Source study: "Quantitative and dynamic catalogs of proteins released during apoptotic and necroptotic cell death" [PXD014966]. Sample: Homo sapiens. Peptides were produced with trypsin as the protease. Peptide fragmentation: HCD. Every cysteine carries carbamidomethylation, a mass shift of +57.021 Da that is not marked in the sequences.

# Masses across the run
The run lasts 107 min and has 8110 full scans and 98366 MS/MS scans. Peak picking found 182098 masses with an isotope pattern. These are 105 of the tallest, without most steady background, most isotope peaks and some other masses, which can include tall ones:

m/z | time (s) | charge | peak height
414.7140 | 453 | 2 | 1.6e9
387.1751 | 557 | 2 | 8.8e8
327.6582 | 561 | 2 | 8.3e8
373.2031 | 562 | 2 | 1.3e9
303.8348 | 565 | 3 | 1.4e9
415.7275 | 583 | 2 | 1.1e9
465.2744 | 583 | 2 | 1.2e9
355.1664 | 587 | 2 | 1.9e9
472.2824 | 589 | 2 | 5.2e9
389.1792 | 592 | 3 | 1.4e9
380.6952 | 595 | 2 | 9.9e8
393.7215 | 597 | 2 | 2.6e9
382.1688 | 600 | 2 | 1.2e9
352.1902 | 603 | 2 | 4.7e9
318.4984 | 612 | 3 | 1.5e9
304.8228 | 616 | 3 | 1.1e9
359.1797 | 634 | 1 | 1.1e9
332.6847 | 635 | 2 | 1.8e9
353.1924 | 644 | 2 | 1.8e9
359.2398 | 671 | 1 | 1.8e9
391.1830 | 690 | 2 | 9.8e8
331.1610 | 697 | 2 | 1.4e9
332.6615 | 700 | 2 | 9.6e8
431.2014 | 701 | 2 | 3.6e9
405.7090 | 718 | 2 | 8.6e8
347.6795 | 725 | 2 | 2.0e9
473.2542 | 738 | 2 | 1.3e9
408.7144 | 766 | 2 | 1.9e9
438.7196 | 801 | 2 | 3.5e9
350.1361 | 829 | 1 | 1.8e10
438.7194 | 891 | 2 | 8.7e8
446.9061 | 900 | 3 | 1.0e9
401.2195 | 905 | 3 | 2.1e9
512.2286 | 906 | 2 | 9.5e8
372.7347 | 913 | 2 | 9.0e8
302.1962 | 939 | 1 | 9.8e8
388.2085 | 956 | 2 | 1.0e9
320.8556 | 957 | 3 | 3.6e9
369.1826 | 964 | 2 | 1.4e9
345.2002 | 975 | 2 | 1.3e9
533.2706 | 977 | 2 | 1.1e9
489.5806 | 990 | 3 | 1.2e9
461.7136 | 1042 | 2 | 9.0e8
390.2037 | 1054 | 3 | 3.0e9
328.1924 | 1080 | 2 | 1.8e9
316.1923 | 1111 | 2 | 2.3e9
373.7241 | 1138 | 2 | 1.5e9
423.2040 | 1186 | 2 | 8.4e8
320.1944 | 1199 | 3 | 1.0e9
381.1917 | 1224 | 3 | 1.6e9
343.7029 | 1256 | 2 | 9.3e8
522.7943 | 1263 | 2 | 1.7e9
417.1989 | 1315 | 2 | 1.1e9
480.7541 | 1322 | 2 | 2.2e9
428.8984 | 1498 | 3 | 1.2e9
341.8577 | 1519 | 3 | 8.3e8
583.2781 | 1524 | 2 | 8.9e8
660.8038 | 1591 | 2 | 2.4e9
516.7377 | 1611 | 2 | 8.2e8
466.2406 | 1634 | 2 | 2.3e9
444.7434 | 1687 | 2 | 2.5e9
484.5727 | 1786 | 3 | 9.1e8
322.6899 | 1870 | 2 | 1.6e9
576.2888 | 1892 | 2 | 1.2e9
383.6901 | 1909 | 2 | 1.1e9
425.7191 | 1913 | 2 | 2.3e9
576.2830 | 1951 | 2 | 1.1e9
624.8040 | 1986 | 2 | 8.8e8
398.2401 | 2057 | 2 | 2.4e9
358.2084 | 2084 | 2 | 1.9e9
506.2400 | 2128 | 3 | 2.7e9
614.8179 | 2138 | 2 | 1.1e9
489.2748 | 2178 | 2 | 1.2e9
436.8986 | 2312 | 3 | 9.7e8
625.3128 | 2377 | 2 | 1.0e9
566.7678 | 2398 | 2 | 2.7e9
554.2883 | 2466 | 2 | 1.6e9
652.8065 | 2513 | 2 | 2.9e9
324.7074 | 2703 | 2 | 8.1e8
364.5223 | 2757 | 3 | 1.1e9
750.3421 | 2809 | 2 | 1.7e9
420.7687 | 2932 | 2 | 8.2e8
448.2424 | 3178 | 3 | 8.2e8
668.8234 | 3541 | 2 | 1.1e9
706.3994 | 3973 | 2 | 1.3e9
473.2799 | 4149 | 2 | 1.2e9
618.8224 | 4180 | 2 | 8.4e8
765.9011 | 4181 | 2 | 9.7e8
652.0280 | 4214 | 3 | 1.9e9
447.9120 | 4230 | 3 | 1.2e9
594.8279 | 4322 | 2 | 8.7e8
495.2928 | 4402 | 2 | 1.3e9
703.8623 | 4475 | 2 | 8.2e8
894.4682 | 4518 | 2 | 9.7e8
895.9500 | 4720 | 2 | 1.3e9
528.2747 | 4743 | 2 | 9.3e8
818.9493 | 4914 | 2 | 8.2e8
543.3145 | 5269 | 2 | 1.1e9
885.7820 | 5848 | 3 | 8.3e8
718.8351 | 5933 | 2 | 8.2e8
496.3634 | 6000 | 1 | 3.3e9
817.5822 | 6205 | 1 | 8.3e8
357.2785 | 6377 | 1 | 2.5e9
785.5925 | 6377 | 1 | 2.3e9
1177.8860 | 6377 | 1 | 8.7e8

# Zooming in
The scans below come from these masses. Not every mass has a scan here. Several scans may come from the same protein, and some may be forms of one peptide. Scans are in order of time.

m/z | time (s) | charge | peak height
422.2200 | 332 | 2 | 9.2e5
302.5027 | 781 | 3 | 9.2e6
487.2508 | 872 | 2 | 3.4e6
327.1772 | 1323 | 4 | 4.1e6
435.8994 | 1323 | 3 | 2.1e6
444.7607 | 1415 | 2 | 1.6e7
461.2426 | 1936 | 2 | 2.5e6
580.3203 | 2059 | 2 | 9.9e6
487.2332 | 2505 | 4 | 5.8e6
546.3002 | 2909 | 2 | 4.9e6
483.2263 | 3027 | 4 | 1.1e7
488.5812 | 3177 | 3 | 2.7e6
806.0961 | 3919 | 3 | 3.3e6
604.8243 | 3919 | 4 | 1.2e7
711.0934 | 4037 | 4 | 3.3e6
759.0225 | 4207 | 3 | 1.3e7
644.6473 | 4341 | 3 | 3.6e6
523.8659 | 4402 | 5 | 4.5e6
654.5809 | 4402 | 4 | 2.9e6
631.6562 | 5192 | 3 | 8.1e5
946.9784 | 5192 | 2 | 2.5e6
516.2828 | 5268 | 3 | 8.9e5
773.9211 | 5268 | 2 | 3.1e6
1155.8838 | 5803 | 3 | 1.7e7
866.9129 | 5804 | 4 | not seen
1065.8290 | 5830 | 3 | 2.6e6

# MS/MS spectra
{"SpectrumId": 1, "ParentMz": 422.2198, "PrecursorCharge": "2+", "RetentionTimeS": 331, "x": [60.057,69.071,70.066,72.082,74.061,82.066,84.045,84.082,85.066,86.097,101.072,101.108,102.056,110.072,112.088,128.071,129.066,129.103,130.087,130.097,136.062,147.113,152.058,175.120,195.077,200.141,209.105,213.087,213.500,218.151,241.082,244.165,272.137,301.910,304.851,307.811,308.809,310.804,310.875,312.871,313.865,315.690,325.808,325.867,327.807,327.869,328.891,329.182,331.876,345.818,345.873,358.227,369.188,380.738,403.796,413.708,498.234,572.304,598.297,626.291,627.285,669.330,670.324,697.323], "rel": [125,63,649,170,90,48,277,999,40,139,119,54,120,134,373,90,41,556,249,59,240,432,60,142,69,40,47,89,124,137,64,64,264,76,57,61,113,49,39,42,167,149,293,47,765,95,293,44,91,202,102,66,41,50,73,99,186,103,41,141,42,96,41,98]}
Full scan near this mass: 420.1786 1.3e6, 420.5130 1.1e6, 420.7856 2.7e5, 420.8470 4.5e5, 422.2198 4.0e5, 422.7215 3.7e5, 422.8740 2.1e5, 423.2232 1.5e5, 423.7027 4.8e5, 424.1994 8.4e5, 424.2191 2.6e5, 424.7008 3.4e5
Best hit: RDPEQAK
Conf.: secure, 98%
Marked peaks:
m/z 70.066: immonium P
m/z 84.045: immonium E-H2O
m/z 84.082: immonium K-NH3
m/z 101.072: immonium Q
m/z 101.108: immonium K
m/z 102.056: immonium E
m/z 112.088: immonium R-NH3
m/z 129.103: y1-H2O
m/z 130.087: y1-NH3
m/z 147.113: y1
m/z 200.141: y2-H2O
m/z 218.151: y2
m/z 272.137: b2
m/z 329.182: y3-NH3
m/z 369.188: b3
m/z 413.708: p-NH3++
m/z 498.234: b4
m/z 572.304: y5
m/z 598.297: a5
m/z 626.291: b5
m/z 669.330: y6-H2O
m/z 697.323: b6

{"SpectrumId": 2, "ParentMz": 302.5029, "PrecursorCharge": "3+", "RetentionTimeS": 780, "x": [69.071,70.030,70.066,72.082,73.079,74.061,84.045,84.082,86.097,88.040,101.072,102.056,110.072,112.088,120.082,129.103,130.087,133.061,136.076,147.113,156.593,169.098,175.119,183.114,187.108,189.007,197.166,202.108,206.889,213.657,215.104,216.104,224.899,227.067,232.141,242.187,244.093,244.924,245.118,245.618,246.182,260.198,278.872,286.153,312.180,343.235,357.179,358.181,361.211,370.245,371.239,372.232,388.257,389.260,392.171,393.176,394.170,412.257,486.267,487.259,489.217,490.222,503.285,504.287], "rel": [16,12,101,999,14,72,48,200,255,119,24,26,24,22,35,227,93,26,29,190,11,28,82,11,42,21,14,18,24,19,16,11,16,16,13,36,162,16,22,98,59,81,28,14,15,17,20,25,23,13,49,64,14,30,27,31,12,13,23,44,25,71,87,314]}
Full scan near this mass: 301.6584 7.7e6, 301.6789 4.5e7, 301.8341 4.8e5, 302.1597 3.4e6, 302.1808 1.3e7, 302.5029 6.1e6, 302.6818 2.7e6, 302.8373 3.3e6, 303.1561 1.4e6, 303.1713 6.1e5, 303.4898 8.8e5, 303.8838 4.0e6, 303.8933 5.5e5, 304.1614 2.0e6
Best hit: KLTSDDVK
Conf.: outside chance, 35%
Other possibilities: anything else, favoured, 65%
Marked peaks:
m/z 72.082: immonium V
m/z 74.061: y1++
m/z 84.082: immonium K-NH3
m/z 86.097: immonium L/I
m/z 88.040: immonium D
m/z 129.103: y1-H2O
m/z 130.087: y1-NH3
m/z 147.113: y1
m/z 187.108: internal DV-CO
m/z 215.104: internal DV
m/z 242.187: b2
m/z 246.182: y2
m/z 343.235: b3
m/z 361.211: y3
m/z 412.257: b4-H2O

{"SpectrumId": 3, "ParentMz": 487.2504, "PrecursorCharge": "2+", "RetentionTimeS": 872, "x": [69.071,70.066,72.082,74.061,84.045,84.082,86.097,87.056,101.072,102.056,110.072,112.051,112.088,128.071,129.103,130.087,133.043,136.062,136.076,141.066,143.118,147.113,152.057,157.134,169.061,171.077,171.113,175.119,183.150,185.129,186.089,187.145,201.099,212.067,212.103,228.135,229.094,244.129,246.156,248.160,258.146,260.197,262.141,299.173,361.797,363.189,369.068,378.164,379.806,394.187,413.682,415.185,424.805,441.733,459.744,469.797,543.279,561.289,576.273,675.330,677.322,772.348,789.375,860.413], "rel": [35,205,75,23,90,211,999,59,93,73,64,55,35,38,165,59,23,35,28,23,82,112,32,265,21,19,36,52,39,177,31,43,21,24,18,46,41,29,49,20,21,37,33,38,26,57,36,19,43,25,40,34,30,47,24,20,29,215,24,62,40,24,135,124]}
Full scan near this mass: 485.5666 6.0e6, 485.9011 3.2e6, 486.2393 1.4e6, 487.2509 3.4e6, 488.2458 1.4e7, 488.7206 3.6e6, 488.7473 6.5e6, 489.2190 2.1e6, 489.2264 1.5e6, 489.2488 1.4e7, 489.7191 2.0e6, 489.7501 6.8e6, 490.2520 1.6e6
Best hit: IANNPTTDK
Conf.: secure, 99%
Marked peaks:
m/z 70.066: immonium P
m/z 74.061: immonium T
m/z 84.082: immonium K-NH3
m/z 86.097: immonium L/I
m/z 87.056: immonium N
m/z 129.103: y1-H2O
m/z 130.087: y1-NH3
m/z 147.113: y1
m/z 157.134: a2
m/z 185.129: b2
m/z 186.089: internal AN
m/z 201.099: internal NN-CO
m/z 212.103: internal NP
m/z 229.094: internal NN
m/z 244.129: y2-H2O
m/z 262.141: y2
m/z 299.173: b3
m/z 363.189: y3
m/z 415.185: internal PTTD
m/z 543.279: y5-H2O
m/z 561.289: y5
m/z 675.330: y6
m/z 772.348: y7-NH3
m/z 789.375: y7
m/z 860.413: y8

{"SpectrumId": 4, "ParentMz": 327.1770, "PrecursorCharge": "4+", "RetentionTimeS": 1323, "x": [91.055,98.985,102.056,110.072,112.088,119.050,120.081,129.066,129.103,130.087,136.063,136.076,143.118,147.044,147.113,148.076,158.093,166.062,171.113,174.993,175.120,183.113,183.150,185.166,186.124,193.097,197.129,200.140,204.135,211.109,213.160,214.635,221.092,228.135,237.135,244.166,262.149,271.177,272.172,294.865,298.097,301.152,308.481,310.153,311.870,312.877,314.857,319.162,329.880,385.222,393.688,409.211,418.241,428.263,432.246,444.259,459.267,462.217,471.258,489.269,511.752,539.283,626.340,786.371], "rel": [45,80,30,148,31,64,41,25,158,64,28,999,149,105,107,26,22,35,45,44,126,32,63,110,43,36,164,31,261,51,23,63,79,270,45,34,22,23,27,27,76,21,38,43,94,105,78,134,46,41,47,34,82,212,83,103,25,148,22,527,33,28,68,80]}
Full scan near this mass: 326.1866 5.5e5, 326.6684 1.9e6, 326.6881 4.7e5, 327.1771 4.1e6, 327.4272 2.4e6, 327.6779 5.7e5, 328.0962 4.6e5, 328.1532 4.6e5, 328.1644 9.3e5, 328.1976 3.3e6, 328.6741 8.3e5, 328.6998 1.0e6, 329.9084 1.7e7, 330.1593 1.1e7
Best hit: AVLVHCHAGVSR
Conf.: secure, 99%
Marked peaks:
m/z 110.072: immonium H
m/z 112.088: immonium R-NH3
m/z 143.118: a2
m/z 158.093: y1-NH3
m/z 171.113: b2
m/z 175.120: y1
m/z 228.135: internal AGV
m/z 262.149: y2
m/z 308.481: y8+++
m/z 393.688: y7++
m/z 409.211: b7++
m/z 418.241: y4
m/z 462.217: y8++
m/z 511.752: y9++
m/z 626.340: y6
m/z 786.371: y7

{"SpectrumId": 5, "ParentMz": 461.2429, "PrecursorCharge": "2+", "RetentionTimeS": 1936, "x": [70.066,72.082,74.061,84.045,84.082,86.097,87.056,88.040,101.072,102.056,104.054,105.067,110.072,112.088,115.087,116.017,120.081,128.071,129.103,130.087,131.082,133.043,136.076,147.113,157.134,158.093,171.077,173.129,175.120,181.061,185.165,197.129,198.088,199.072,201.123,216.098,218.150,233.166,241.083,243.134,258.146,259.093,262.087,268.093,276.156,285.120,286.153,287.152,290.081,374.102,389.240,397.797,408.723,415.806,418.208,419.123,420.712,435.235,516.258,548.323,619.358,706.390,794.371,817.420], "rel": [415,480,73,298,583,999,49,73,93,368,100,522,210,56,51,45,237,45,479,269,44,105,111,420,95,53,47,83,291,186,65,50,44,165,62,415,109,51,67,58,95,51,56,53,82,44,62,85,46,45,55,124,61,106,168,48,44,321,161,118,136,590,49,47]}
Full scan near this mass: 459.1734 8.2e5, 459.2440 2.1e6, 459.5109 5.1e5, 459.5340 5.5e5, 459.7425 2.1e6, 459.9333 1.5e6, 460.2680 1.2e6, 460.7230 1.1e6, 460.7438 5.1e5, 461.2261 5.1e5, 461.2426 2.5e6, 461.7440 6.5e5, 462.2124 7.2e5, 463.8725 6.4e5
Best hit: SQSALPYR
Conf.: secure, 99%
Marked peaks:
m/z 70.066: immonium P
m/z 84.045: immonium Q-NH3
m/z 86.097: immonium L/I
m/z 101.072: immonium Q
m/z 112.088: immonium R-NH3
m/z 136.076: immonium Y
m/z 158.093: y1-NH3
m/z 175.120: y1
m/z 198.088: b2-H2O
m/z 199.072: b2-NH3
m/z 216.098: b2
m/z 285.120: b3-H2O
m/z 408.723: y7-H2O++
m/z 418.208: y3-NH3
m/z 435.235: y3
m/z 548.323: y4
m/z 619.358: y5
m/z 706.390: y6
m/z 817.420: y7-NH3

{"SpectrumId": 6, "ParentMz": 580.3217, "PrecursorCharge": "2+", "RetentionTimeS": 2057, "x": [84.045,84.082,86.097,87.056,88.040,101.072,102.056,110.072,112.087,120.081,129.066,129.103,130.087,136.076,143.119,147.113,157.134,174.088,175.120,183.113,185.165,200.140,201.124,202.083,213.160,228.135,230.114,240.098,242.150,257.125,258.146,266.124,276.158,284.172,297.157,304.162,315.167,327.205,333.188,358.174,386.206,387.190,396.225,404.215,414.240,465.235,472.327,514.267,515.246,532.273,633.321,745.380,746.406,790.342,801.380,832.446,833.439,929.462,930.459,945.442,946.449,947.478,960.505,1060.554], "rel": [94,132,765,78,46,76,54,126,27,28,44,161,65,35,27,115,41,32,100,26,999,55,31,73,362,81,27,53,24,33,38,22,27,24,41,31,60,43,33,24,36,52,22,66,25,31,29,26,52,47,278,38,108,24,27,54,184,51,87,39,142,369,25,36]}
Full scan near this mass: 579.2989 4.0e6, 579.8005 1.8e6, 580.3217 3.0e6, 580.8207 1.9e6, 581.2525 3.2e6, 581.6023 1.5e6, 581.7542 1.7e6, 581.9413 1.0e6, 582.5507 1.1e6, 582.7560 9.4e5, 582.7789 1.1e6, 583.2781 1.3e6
Best hit: VLNSLTQQEK
Conf.: secure, 99%
Marked peaks:
m/z 84.045: immonium E-H2O
m/z 84.082: immonium K-NH3
m/z 86.097: immonium L/I
m/z 87.056: immonium N
m/z 101.072: immonium Q
m/z 102.056: immonium E
m/z 129.103: y1-H2O
m/z 130.087: y1-NH3
m/z 147.113: y1
m/z 174.088: internal NS-CO
m/z 183.113: internal SL-H2O
m/z 185.165: a2
m/z 200.140: internal LN-CO
m/z 201.124: internal SL
m/z 202.083: internal NS
m/z 213.160: b2
m/z 228.135: internal LN
m/z 230.114: internal TQ
m/z 257.125: internal QQ
m/z 258.146: y2-H2O
m/z 276.158: y2
m/z 297.157: internal LNS-H2O
m/z 315.167: internal LNS
m/z 327.205: b3
m/z 358.174: internal TQQ
m/z 386.206: y3-H2O
m/z 387.190: y3-NH3
m/z 396.225: b4-H2O
m/z 404.215: y3
m/z 414.240: b4
m/z 465.235: y8-H2O++
m/z 514.267: y4-H2O
m/z 515.246: y4-NH3
m/z 532.273: y4
m/z 633.321: y5
m/z 746.406: y6
m/z 833.439: y7
m/z 929.462: y8-H2O
m/z 930.459: y8-NH3
m/z 947.478: y8

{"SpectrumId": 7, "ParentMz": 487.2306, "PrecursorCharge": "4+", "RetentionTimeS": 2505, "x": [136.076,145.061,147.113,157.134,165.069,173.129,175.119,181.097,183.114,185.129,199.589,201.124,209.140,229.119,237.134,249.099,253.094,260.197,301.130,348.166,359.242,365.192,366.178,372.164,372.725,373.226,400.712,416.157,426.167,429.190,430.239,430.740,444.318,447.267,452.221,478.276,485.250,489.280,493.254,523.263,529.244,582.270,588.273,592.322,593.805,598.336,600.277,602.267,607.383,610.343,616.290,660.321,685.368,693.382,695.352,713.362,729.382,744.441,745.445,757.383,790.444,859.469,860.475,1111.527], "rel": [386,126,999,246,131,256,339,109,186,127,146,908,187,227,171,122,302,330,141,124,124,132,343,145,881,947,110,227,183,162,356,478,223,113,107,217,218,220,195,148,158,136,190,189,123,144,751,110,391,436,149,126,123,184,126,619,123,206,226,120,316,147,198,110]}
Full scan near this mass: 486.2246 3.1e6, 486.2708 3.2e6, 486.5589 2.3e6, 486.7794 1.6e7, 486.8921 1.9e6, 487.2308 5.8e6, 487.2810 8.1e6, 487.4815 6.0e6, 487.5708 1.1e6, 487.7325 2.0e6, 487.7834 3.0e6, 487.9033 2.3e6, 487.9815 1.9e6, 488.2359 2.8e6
Best hit: SGVYQHVTGEMM[Oxidation]GGHAIR
Conf.: probable, 85%
Other possibilities: anything else, outside chance, 15%
Marked peaks:
m/z 136.076: immonium Y
m/z 145.061: b2
m/z 175.119: y1
m/z 359.242: y3
m/z 588.273: y11++
m/z 610.343: y6
m/z 693.382: y7-CH4SO
m/z 757.383: y7

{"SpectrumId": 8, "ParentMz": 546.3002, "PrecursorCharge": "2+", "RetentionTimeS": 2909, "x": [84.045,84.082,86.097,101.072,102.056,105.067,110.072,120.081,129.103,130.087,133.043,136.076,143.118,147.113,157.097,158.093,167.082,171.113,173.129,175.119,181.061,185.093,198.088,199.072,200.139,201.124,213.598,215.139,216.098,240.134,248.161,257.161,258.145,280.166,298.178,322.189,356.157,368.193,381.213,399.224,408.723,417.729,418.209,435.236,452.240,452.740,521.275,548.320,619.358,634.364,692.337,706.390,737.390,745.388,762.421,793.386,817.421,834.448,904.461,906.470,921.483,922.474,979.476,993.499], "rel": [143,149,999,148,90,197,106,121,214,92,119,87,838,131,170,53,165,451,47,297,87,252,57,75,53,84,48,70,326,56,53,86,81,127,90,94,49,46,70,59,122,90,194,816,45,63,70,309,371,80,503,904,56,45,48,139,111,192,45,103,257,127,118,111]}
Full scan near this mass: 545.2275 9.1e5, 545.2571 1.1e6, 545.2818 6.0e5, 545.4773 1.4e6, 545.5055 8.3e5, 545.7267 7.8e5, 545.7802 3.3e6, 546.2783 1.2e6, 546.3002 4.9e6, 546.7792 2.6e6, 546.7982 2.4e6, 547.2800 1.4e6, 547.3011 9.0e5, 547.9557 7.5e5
Compared with scan 5, this peptide measures about 170.11 Da heavier. The peaks in common include that scan's y1, y3, y4, y5 and y6.
Best hit: GLSQSALPYR
Conf.: probable, 90%
Marked peaks:
m/z 84.045: immonium Q-NH3
m/z 86.097: immonium L/I
m/z 101.072: immonium Q
m/z 136.076: immonium Y
m/z 143.118: a2
m/z 158.093: y1-NH3
m/z 171.113: b2
m/z 173.129: internal LS-CO
m/z 175.119: y1
m/z 198.088: internal SQ-H2O
m/z 201.124: internal LS
m/z 216.098: internal SQ
m/z 240.134: b3-H2O
m/z 258.145: b3
m/z 368.193: b4-H2O
m/z 408.723: y7-H2O++
m/z 417.729: y7++
m/z 418.209: y3-NH3
m/z 435.236: y3
m/z 452.240: y8-H2O++
m/z 548.320: y4
m/z 619.358: y5
m/z 706.390: y6
m/z 737.390: b8-NH3
m/z 817.421: y7-NH3
m/z 834.448: y7
m/z 904.461: y8-NH3
m/z 921.483: y8
Probably mixed in: LGCQICLTK (2+, m/z 546.78): y1 147.113, y2 248.161, y4 521.275, y5 634.364, y6 762.421, y8 979.476

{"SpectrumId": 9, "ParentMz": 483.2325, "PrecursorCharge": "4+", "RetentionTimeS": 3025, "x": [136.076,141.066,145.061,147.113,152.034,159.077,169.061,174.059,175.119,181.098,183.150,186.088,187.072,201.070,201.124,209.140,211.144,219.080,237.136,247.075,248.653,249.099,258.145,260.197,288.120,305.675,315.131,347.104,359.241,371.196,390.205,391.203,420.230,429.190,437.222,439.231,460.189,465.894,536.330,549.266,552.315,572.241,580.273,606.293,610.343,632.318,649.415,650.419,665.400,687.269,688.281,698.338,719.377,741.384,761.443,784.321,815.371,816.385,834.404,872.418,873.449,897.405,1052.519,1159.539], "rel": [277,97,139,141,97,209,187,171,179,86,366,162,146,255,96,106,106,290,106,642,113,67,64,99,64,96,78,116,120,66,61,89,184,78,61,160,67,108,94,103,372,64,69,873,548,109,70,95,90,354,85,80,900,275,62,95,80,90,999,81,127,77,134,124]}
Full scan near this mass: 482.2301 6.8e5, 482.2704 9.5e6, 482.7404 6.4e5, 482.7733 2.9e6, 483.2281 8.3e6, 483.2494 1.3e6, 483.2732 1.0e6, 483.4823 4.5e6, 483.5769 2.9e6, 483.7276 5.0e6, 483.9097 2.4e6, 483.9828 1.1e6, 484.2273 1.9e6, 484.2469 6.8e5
Compared with scan 7, this peptide measures about 15.99 Da lighter. The peaks in common include scan 7's b2, y1, y3 and y6. Shifted by that mass, divided by the ion's charge: scan 7's y7 to 741.384, y11++ to 580.273.
Best hit: SGVYQHVTGEMMGGHAIR
Conf.: secure, 99%
Marked peaks:
m/z 136.076: immonium Y
m/z 145.061: b2
m/z 175.119: y1
m/z 248.653: y4++
m/z 305.675: y6++
m/z 359.241: y3
m/z 371.196: y7++
m/z 465.894: y13+++
m/z 580.273: y11++
m/z 610.343: y6
m/z 698.338: y13++
m/z 741.384: y7
m/z 1159.539: y11

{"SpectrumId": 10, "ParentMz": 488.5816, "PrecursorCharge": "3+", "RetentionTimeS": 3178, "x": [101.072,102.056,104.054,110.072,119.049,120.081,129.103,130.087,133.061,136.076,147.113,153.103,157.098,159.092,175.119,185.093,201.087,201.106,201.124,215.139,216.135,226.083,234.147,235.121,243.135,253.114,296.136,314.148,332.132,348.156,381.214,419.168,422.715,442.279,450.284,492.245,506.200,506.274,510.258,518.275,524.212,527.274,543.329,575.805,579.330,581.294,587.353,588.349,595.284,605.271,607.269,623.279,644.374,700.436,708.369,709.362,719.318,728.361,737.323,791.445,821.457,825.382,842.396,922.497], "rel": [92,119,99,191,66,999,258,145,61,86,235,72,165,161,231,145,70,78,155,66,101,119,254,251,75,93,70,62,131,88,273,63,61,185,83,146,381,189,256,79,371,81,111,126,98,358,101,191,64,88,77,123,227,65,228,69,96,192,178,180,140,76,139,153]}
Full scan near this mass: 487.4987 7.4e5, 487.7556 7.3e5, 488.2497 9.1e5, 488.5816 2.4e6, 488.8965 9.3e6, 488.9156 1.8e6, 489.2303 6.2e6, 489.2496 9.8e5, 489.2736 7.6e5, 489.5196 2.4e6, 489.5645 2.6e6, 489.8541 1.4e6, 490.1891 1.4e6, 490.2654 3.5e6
Best hit: QNAPMTLEEFRK
Conf.: secure, 99%
Marked peaks:
m/z 101.072: a1
m/z 102.056: immonium E
m/z 104.054: immonium M
m/z 120.081: immonium F
m/z 129.103: y1-H2O
m/z 130.087: y1-NH3
m/z 147.113: y1
m/z 226.083: b2-NH3
m/z 296.136: b3-H2O
m/z 314.148: b3
m/z 450.284: y3
m/z 518.275: y8-H2O++
m/z 527.274: y8++
m/z 575.805: y9++
m/z 579.330: y4
m/z 708.369: y5
m/z 821.457: y6
m/z 922.497: y7
Probably mixed in: HPDSSVNFAEFSK (3+, m/z 488.90): y2 234.147, b2 235.121, y3 381.214, y4 510.258, b5 524.212, y5 581.294, b6 623.279, y6 728.361, b7 737.323

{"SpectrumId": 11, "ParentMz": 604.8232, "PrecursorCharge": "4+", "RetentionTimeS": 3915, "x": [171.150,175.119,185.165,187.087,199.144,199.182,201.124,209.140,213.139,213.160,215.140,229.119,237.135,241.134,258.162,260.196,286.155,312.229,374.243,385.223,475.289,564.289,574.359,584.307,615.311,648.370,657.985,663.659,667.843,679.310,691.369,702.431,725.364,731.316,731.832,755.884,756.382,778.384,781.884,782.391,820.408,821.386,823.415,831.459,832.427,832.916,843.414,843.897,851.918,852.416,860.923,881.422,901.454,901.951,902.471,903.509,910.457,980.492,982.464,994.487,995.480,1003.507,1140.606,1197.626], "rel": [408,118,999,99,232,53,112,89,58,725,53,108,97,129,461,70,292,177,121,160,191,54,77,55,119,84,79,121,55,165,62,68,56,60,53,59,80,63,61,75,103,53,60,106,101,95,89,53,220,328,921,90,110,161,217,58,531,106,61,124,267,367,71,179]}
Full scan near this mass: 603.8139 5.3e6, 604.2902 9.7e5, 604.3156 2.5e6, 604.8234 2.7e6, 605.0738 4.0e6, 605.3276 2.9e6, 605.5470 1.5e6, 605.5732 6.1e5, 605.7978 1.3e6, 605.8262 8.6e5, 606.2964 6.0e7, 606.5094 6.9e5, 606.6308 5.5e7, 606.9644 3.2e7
Best hit: IVVVWVGTNNHGHTAEQVTGGIK
Conf.: secure, 99%
Marked peaks:
m/z 171.150: internal VV-CO
m/z 185.165: a2
m/z 199.144: internal VV
m/z 201.124: internal VT
m/z 213.160: b2
m/z 258.162: internal VW-CO
m/z 260.196: y2
m/z 286.155: internal VW
m/z 312.229: b3
m/z 374.243: y4
m/z 385.223: internal VVW
m/z 475.289: y5
m/z 574.359: y6
m/z 667.843: y13++
m/z 781.884: y15++
m/z 782.391: y15++ isotope
m/z 823.415: y16-H2O++
m/z 831.459: y8
m/z 832.427: y16++
m/z 851.918: y17-H2O++
m/z 852.416: y17-NH3++
m/z 860.923: y17++
m/z 901.454: y18-H2O++
m/z 901.951: y18-NH3++
m/z 910.457: y18++
m/z 994.487: y19-H2O++
m/z 1003.507: y19++
m/z 1140.606: y11
m/z 1197.626: y12

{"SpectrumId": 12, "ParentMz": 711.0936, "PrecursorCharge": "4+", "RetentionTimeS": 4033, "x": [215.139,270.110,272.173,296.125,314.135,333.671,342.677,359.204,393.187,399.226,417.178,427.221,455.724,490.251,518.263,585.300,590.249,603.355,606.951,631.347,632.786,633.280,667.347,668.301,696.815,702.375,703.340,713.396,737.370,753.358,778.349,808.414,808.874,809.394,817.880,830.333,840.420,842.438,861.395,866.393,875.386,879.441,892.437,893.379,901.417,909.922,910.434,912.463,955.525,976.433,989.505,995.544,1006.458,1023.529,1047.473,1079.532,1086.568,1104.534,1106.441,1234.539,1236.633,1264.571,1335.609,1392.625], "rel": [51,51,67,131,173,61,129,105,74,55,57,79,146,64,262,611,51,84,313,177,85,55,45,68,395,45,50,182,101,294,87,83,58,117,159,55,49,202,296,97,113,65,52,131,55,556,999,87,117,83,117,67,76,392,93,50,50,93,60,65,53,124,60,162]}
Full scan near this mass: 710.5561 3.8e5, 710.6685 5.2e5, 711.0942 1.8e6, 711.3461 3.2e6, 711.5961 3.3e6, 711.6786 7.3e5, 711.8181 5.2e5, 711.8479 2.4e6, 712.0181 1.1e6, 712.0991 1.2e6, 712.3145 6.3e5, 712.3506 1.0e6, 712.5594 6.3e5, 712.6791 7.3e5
Best hit: TPGHPPPPEIPSELGACDFEKPESPR
Conf.: secure, 99%
Marked peaks:
m/z 272.173: y2
m/z 296.125: internal PSE-H2O
m/z 314.135: internal PSE
m/z 333.671: b7-H2O++
m/z 342.677: b7++
m/z 359.204: y3
m/z 393.187: b4
m/z 427.221: internal EIPS
m/z 455.724: b9++
m/z 518.263: internal PPPPE
m/z 585.300: y5
m/z 606.951: y16+++
m/z 631.347: internal PPPPEI
m/z 632.786: y10++
m/z 668.301: y11++
m/z 696.815: y12++
m/z 713.396: y6
m/z 753.358: y13++
m/z 808.874: y14-H2O++
m/z 817.880: y14++
m/z 842.438: y7
m/z 861.395: y15++
m/z 892.437: b9-H2O
m/z 901.417: y16-NH3++
m/z 909.922: y16++
m/z 989.505: y8
m/z 1023.529: b10
m/z 1104.534: y9
m/z 1264.571: y10
m/z 1335.609: y11
m/z 1392.625: y12

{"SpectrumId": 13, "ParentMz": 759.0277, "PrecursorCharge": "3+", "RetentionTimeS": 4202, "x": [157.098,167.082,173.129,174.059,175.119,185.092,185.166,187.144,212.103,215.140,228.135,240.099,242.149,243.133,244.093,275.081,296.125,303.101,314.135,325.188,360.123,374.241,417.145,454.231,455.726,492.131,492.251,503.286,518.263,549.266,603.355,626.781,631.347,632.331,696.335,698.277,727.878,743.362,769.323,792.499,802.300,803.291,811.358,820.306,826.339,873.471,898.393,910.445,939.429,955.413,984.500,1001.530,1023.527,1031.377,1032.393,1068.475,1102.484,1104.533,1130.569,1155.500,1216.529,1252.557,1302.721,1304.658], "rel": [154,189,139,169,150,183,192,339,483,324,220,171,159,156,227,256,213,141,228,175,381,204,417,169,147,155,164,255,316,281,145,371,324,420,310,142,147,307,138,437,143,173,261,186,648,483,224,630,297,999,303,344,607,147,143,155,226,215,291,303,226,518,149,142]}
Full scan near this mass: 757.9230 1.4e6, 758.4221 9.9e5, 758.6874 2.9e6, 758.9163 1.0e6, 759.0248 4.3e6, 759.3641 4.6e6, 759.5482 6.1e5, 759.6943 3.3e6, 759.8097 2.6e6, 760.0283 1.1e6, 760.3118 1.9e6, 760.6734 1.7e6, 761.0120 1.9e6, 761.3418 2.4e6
Compared with scan 12, the neutral mass is about 566.28 Da lighter. Recurring here: that scan's b9++ and b10. Shifted by that mass, divided by the ion's charge: scan 12's y10 to 698.277 (y5 here), y11 to 769.323 (y6 here), y12 to 826.339 (y7 here), y16++ to 626.781 (y11++ here).
Best hit: TPGHPPPPEIPSELGACDFEK
Conf.: probable, 90%
Marked peaks:
m/z 228.135: a3
m/z 242.149: internal LGA
m/z 296.125: internal PSE-H2O
m/z 314.135: internal PSE
m/z 455.726: b9++
m/z 518.263: internal PPPPE
m/z 626.781: y11++
m/z 631.347: internal PPPPEI
m/z 698.277: y5
m/z 769.323: y6
m/z 826.339: y7
m/z 910.445: b9
m/z 939.429: y8
m/z 1023.527: b10
m/z 1068.475: y9
m/z 1155.500: y10
m/z 1252.557: y11

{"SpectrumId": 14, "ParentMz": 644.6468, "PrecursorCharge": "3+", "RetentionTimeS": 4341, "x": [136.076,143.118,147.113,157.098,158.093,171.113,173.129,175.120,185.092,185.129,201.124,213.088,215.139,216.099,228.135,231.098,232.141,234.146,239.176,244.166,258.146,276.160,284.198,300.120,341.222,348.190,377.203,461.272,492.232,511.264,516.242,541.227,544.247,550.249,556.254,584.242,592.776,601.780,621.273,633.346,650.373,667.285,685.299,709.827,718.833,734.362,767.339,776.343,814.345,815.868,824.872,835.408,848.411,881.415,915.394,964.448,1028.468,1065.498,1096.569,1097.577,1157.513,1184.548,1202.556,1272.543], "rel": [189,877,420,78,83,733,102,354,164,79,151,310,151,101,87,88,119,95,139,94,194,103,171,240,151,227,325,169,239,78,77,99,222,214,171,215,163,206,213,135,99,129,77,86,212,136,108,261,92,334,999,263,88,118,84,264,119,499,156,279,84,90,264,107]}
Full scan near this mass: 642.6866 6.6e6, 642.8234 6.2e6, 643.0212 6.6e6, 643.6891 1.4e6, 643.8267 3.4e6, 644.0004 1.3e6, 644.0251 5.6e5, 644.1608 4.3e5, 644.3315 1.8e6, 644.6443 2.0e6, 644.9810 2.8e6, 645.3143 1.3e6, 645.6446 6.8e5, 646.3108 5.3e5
Best hit: GLLPDSFHTETLEDTEK
Conf.: secure, 99%
Marked peaks:
m/z 143.118: a2
m/z 147.113: y1
m/z 171.113: b2
m/z 185.092: internal PD-CO
m/z 213.088: internal PD
m/z 215.139: internal TL
m/z 231.098: internal TE
m/z 258.146: y2-H2O
m/z 284.198: b3
m/z 300.120: internal PDS
m/z 377.203: y3
m/z 492.232: y4
m/z 550.249: y14+++
m/z 592.776: y10-H2O++
m/z 601.780: y10++
m/z 621.273: y5
m/z 685.299: internal PDSFHT
m/z 709.827: y12-H2O++
m/z 718.833: y12++
m/z 734.362: y6
m/z 767.339: y13-H2O++
m/z 776.343: y13++
m/z 815.868: y14-H2O++
m/z 824.872: y14++
m/z 835.408: y7
m/z 881.415: y15++
m/z 964.448: y8
m/z 1065.498: y9
m/z 1184.548: y10-H2O
m/z 1202.556: y10

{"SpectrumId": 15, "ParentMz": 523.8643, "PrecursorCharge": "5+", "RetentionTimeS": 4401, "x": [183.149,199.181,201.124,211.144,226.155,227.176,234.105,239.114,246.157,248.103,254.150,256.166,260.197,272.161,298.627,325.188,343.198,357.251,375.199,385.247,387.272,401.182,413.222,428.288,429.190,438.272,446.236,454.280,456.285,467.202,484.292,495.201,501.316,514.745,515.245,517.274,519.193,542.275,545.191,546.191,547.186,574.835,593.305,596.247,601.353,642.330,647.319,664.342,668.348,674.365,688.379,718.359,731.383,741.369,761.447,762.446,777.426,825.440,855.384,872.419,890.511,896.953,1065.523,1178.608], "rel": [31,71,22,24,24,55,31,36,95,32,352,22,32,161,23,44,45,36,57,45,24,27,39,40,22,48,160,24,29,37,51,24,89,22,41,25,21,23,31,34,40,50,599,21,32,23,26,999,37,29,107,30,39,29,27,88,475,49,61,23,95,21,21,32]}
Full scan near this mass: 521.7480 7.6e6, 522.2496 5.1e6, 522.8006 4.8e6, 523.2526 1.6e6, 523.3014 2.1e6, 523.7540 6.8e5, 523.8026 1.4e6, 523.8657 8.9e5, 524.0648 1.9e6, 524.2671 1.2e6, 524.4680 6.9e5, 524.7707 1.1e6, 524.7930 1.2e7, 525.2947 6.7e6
Best hit: WSTHTPLDEERDPLLHSFGHLK
Conf.: probable, 90%
Marked peaks:
m/z 201.124: y5+++
m/z 260.197: y2
m/z 413.222: y7++
m/z 454.280: y4
m/z 574.835: y10++
m/z 601.353: y5
m/z 668.348: y17+++
m/z 688.379: y6
m/z 825.440: y7
m/z 896.953: y15++

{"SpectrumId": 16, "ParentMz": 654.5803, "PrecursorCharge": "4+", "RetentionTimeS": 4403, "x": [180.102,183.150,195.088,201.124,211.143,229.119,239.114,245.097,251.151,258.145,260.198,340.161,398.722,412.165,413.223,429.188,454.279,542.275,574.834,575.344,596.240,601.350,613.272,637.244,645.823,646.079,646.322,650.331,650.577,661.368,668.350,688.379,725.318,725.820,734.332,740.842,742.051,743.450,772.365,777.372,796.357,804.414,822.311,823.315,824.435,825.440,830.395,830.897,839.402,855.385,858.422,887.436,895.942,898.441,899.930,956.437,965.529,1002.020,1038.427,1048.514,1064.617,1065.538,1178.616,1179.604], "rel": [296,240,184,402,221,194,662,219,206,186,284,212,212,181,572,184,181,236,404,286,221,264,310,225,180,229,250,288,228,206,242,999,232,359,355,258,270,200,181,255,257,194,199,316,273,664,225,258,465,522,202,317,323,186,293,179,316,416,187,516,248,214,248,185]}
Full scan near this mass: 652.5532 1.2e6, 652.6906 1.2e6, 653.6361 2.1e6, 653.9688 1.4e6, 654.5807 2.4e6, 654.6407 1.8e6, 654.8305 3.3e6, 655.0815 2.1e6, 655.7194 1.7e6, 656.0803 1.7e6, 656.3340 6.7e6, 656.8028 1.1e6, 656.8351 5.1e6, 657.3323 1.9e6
Same neutral mass as scan 15, at another charge and at about the same time. Recurring here: scan 15's y4, y5, y5+++, y6, y7, y7++, y10++ and y17+++.
Best hit: WSTHTPLDEERDPLLHSFGHLK
Conf.: probable, 90%
Marked peaks:
m/z 183.150: internal PL-CO
m/z 195.088: internal GH
m/z 201.124: y5+++
m/z 211.143: internal PL
m/z 229.119: internal LD
m/z 239.114: internal TH
m/z 251.151: internal LH
m/z 260.198: y2
m/z 340.161: internal THT
m/z 413.223: y7++
m/z 429.188: internal HSFG
m/z 454.279: y4
m/z 574.834: y10++
m/z 601.350: y5
m/z 613.272: b5
m/z 650.331: p-NH3++++
m/z 650.577: p-NH3++++ isotope
m/z 668.350: y17+++
m/z 688.379: y6
m/z 725.318: b12-H2O++
m/z 725.820: b12-NH3++
m/z 734.332: b12++
m/z 825.440: y7
m/z 830.395: b14-H2O++
m/z 830.897: b14-H2O++ isotope
m/z 839.402: b14++
m/z 887.436: b15-NH3++
m/z 895.942: b15++
m/z 1002.020: y17++

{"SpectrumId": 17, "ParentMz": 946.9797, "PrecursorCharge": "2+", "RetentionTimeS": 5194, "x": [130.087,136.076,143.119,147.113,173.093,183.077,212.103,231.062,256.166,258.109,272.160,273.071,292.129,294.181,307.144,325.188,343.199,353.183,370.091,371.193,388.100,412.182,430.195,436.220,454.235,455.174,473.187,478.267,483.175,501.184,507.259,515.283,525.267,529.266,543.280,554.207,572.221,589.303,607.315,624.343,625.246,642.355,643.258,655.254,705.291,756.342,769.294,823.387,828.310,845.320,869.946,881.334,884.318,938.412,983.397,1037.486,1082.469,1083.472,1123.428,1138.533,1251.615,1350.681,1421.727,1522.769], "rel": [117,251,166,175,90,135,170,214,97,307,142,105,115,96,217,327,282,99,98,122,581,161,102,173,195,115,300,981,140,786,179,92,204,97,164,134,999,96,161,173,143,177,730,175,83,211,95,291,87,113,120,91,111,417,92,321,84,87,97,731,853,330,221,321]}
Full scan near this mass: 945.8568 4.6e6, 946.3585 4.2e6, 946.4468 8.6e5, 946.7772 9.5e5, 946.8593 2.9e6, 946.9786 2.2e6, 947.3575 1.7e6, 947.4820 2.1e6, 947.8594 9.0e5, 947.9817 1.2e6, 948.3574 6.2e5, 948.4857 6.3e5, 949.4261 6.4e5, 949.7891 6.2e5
Best hit: EAGITAVLTVDSEEPSFK
Conf.: secure, 99%
Marked peaks:
m/z 130.087: y1-NH3
m/z 147.113: y1
m/z 173.093: a2
m/z 183.077: b2-H2O
m/z 258.109: b3
m/z 272.160: internal GIT
m/z 294.181: y2
m/z 343.199: a4
m/z 353.183: b4-H2O
m/z 371.193: b4
m/z 454.235: b5-H2O
m/z 478.267: y4
m/z 515.283: a6
m/z 525.267: b6-H2O
m/z 543.280: b6
m/z 589.303: y5-H2O
m/z 607.315: y5
m/z 624.343: b7-H2O
m/z 642.355: b7
m/z 823.387: y7
m/z 938.412: y8
m/z 1037.486: y9
m/z 1138.533: y10
m/z 1251.615: y11
m/z 1350.681: y12
m/z 1421.727: y13
m/z 1522.769: y14

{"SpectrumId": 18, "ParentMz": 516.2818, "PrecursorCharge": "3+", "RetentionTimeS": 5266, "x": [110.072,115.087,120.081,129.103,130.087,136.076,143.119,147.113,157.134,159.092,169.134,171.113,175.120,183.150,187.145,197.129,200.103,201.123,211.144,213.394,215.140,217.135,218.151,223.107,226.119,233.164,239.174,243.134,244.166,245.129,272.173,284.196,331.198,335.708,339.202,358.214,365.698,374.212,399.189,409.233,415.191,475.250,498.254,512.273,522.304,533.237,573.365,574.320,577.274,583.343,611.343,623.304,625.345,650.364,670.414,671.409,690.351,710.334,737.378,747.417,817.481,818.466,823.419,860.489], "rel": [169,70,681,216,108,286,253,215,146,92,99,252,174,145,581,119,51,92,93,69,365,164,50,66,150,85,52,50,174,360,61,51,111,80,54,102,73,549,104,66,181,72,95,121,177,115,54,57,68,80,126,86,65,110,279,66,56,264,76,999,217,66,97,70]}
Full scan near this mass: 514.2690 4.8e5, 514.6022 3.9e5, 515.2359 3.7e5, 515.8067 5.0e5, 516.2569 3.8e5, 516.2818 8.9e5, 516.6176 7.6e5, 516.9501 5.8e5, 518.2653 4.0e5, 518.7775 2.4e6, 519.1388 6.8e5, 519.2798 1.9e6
Best hit: VPVSDLLLSYESPK
Conf.: secure, 99%
Marked peaks:
m/z 129.103: y1-H2O
m/z 130.087: y1-NH3
m/z 136.076: immonium Y
m/z 147.113: y1
m/z 169.134: a2
m/z 197.129: b2
m/z 244.166: y2
m/z 331.198: y3
m/z 498.254: b5
m/z 583.343: a6
m/z 611.343: b6
m/z 623.304: y5
m/z 710.334: y6
m/z 823.419: y7

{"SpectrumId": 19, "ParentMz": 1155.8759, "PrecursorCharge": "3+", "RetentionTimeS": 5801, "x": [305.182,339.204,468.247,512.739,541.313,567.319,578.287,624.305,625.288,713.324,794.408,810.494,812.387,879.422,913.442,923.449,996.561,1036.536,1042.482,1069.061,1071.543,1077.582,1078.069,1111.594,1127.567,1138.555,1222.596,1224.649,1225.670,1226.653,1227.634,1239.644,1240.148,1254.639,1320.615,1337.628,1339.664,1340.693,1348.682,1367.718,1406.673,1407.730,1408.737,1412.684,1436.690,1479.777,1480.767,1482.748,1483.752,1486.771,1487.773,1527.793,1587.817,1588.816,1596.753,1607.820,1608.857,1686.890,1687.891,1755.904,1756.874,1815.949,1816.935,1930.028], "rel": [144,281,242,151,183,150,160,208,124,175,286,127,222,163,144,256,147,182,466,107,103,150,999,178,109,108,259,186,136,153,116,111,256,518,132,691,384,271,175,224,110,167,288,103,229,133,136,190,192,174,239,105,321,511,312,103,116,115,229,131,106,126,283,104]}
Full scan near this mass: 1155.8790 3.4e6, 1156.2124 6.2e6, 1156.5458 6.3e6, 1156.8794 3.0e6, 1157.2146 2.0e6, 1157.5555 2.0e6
Best hit: NRSPEEVTELVLDNCLCVN[Deamidated]GEIEGLNDTFK
Conf.: secure, 99%
Marked peaks:
m/z 512.739: b9-H2O++
m/z 578.287: b10++
m/z 624.305: y5
m/z 713.324: b6
m/z 794.408: y7
m/z 812.387: b7
m/z 913.442: b8
m/z 923.449: y8
m/z 1036.536: y9
m/z 1042.482: b9
m/z 1138.555: b10-NH3
m/z 1222.596: y11
m/z 1254.639: b11
m/z 1320.615: y12-NH3
m/z 1337.628: y12
m/z 1367.718: b12
m/z 1436.690: y13
m/z 1482.748: b13
m/z 1483.752: b13 isotope

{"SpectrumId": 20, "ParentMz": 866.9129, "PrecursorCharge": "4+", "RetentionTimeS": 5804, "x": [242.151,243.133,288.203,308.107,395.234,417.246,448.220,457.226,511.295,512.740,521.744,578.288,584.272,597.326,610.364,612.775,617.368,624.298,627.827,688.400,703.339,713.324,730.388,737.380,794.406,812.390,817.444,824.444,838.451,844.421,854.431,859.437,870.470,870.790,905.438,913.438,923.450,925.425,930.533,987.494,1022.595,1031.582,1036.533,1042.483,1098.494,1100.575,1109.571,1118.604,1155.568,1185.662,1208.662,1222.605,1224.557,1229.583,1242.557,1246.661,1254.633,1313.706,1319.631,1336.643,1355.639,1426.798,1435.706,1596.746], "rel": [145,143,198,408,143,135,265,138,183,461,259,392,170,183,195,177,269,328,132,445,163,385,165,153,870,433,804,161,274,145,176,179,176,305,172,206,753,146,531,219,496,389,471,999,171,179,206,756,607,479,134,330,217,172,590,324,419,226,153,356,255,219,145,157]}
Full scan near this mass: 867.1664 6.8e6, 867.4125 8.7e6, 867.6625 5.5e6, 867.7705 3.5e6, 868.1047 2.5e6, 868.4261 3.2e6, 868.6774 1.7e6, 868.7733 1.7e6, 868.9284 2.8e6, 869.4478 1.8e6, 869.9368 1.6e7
Against scan 19, the neutral mass is about 0.98 Da lighter. The peaks in common include that scan's b9, b10++, b11, y5, y7, y8, y9 and y11. Shifted by that mass: scan 19's y12 to 1336.643, y13 to 1435.706.
Best hit: NRSPEEVTELVLDNCLCVNGEIEGLNDTFK
Conf.: secure, 99%
Marked peaks:
m/z 243.133: internal EL
m/z 395.234: y3
m/z 448.220: b8-H2O++
m/z 457.226: b8++
m/z 512.740: b9-H2O++
m/z 521.744: b9++
m/z 578.288: b10++
m/z 584.272: b5
m/z 624.298: y5
m/z 627.827: b11++
m/z 713.324: b6
m/z 737.380: y6
m/z 794.406: y7
m/z 812.390: b7
m/z 905.438: y8-H2O
m/z 913.438: b8
m/z 923.450: y8
m/z 1036.533: y9
m/z 1042.483: b9
m/z 1155.568: b10
m/z 1222.605: y11
m/z 1254.633: b11
m/z 1319.631: y12-NH3
m/z 1336.643: y12
m/z 1355.639: b24-H2O++
m/z 1435.706: y13

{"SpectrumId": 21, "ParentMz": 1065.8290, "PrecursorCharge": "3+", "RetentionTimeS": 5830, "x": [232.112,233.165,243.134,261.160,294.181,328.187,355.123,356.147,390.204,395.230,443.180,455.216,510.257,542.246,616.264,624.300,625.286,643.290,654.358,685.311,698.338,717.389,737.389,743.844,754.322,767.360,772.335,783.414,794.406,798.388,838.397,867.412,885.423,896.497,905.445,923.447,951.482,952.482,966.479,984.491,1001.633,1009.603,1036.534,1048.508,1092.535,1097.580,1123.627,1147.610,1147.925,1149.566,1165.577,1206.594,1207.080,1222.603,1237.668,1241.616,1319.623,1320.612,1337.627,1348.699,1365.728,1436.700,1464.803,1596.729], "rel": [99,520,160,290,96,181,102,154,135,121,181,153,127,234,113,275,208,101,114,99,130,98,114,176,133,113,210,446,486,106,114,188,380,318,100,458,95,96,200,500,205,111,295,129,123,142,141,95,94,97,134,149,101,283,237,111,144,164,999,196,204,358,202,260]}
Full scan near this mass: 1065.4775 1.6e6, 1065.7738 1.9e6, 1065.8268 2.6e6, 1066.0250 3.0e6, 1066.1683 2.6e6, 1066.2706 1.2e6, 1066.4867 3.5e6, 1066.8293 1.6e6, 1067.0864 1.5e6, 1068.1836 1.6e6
Relative to scan 19, this peptide measures about 270.14 Da lighter. Recurring here: that scan's y5, y7, y8, y9, y11, y12 and y13. Moved by the same mass: scan 19's b6 to 443.180 (b4 here), b7 to 542.246 (b5 here), b8 to 643.290 (b6 here), b9 to 772.335 (b7 here), b11 to 984.491 (b9 here).
Best hit: SPEEVTELVLDNCLCVN[Deamidated]GEIEGLNDTFK
Conf.: secure, 99%
Marked peaks:
m/z 243.134: internal EL
m/z 294.181: y2
m/z 328.187: internal VLD
m/z 356.147: internal PEE
m/z 395.230: y3
m/z 443.180: b4
m/z 455.216: internal PEEV
m/z 510.257: y4
m/z 542.246: b5
m/z 624.300: y5
m/z 625.286: b6-H2O
m/z 643.290: b6
m/z 685.311: internal PEEVTE
m/z 737.389: y6
m/z 754.322: b7-H2O
m/z 772.335: b7
m/z 794.406: y7
m/z 867.412: b8-H2O
m/z 885.423: b8
m/z 905.445: y8-H2O
m/z 923.447: y8
m/z 966.479: b9-H2O
m/z 984.491: b9
m/z 1036.534: y9
m/z 1097.580: b10
m/z 1165.577: y10
m/z 1222.603: y11
m/z 1319.623: y12-H2O
m/z 1320.612: y12-NH3
m/z 1337.627: y12
m/z 1436.700: y13
m/z 1596.729: y14

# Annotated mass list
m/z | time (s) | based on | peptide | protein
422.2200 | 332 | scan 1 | RDPEQAK | LCOR
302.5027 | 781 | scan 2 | KLTSDDVK (only a guess) | RPS13, if the peptide is right
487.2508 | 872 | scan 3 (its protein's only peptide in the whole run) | IANNPTTDK | VAV3 (rests on one peptide)
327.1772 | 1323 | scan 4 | AVLVHCHAGVSR | DUSP12
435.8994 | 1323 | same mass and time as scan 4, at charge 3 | AVLVHCHAGVSR | DUSP12
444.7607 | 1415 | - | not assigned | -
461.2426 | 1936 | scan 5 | SQSALPYR | RPS13
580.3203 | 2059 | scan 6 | VLNSLTQQEK | GBF1
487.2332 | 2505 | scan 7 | SGVYQHVTGEMM[Oxidation]GGHAIR | CTSB
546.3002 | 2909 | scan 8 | GLSQSALPYR | RPS13
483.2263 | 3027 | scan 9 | SGVYQHVTGEMMGGHAIR | CTSB
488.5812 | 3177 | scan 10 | QNAPMTLEEFRK | GBF1
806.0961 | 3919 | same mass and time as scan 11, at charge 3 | IVVVWVGTNNHGHTAEQVTGGIK | PAFAH1B3
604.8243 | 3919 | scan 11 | IVVVWVGTNNHGHTAEQVTGGIK | PAFAH1B3
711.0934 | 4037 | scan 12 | TPGHPPPPEIPSELGACDFEKPESPR | GBF1
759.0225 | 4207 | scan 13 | TPGHPPPPEIPSELGACDFEK | GBF1
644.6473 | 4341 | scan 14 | GLLPDSFHTETLEDTEK | LCOR
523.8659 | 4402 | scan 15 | WSTHTPLDEERDPLLHSFGHLK | GBF1
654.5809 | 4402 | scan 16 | WSTHTPLDEERDPLLHSFGHLK | GBF1
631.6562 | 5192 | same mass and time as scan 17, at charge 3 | EAGITAVLTVDSEEPSFK | DUSP12
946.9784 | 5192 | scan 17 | EAGITAVLTVDSEEPSFK | DUSP12
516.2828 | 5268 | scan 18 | VPVSDLLLSYESPK | TBCE
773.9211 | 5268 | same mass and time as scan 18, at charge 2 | VPVSDLLLSYESPK | TBCE
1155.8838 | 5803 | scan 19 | NRSPEEVTELVLDNCLCVN[Deamidated]GEIEGLNDTFK | ANP32E
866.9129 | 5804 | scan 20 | NRSPEEVTELVLDNCLCVNGEIEGLNDTFK | ANP32E
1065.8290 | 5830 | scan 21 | SPEEVTELVLDNCLCVN[Deamidated]GEIEGLNDTFK | ANP32E

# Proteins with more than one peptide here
- Scans 1 and 14: 2 peptides of Isoform 3 of Ligand-dependent corepressor (LCOR, Q96JN0-3). These scans cover residues 869-885 and 970-976 of its 1557 residues.
- Scans 4 and 17: 2 peptides of Dual specificity protein phosphatase 12 (DUSP12, Q9UNI6). These scans cover residues 50-67 and 110-121 of its 340 residues.
- Scans 5 and 8: 2 peptides of Small ribosomal subunit protein uS15 (RPS13, P62277). These scans cover residues 10-19 of its 151 residues. Scan 2 may belong here too.
- Scans 6, 10, 12, 13, 15 and 16: 5 peptides of Golgi-specific brefeldin A-resistance guanine nucleotide exchange factor 1 (GBF1, Q92538). These scans cover residues 26-47, 597-606, 846-857 and 1751-1776 of its 1860 residues.
- Scans 19, 20 and 21: 2 peptides of Acidic leucine-rich nuclear phosphoprotein 32 family member E (ANP32E, Q9BTT0). These scans cover residues 13-42 of its 268 residues.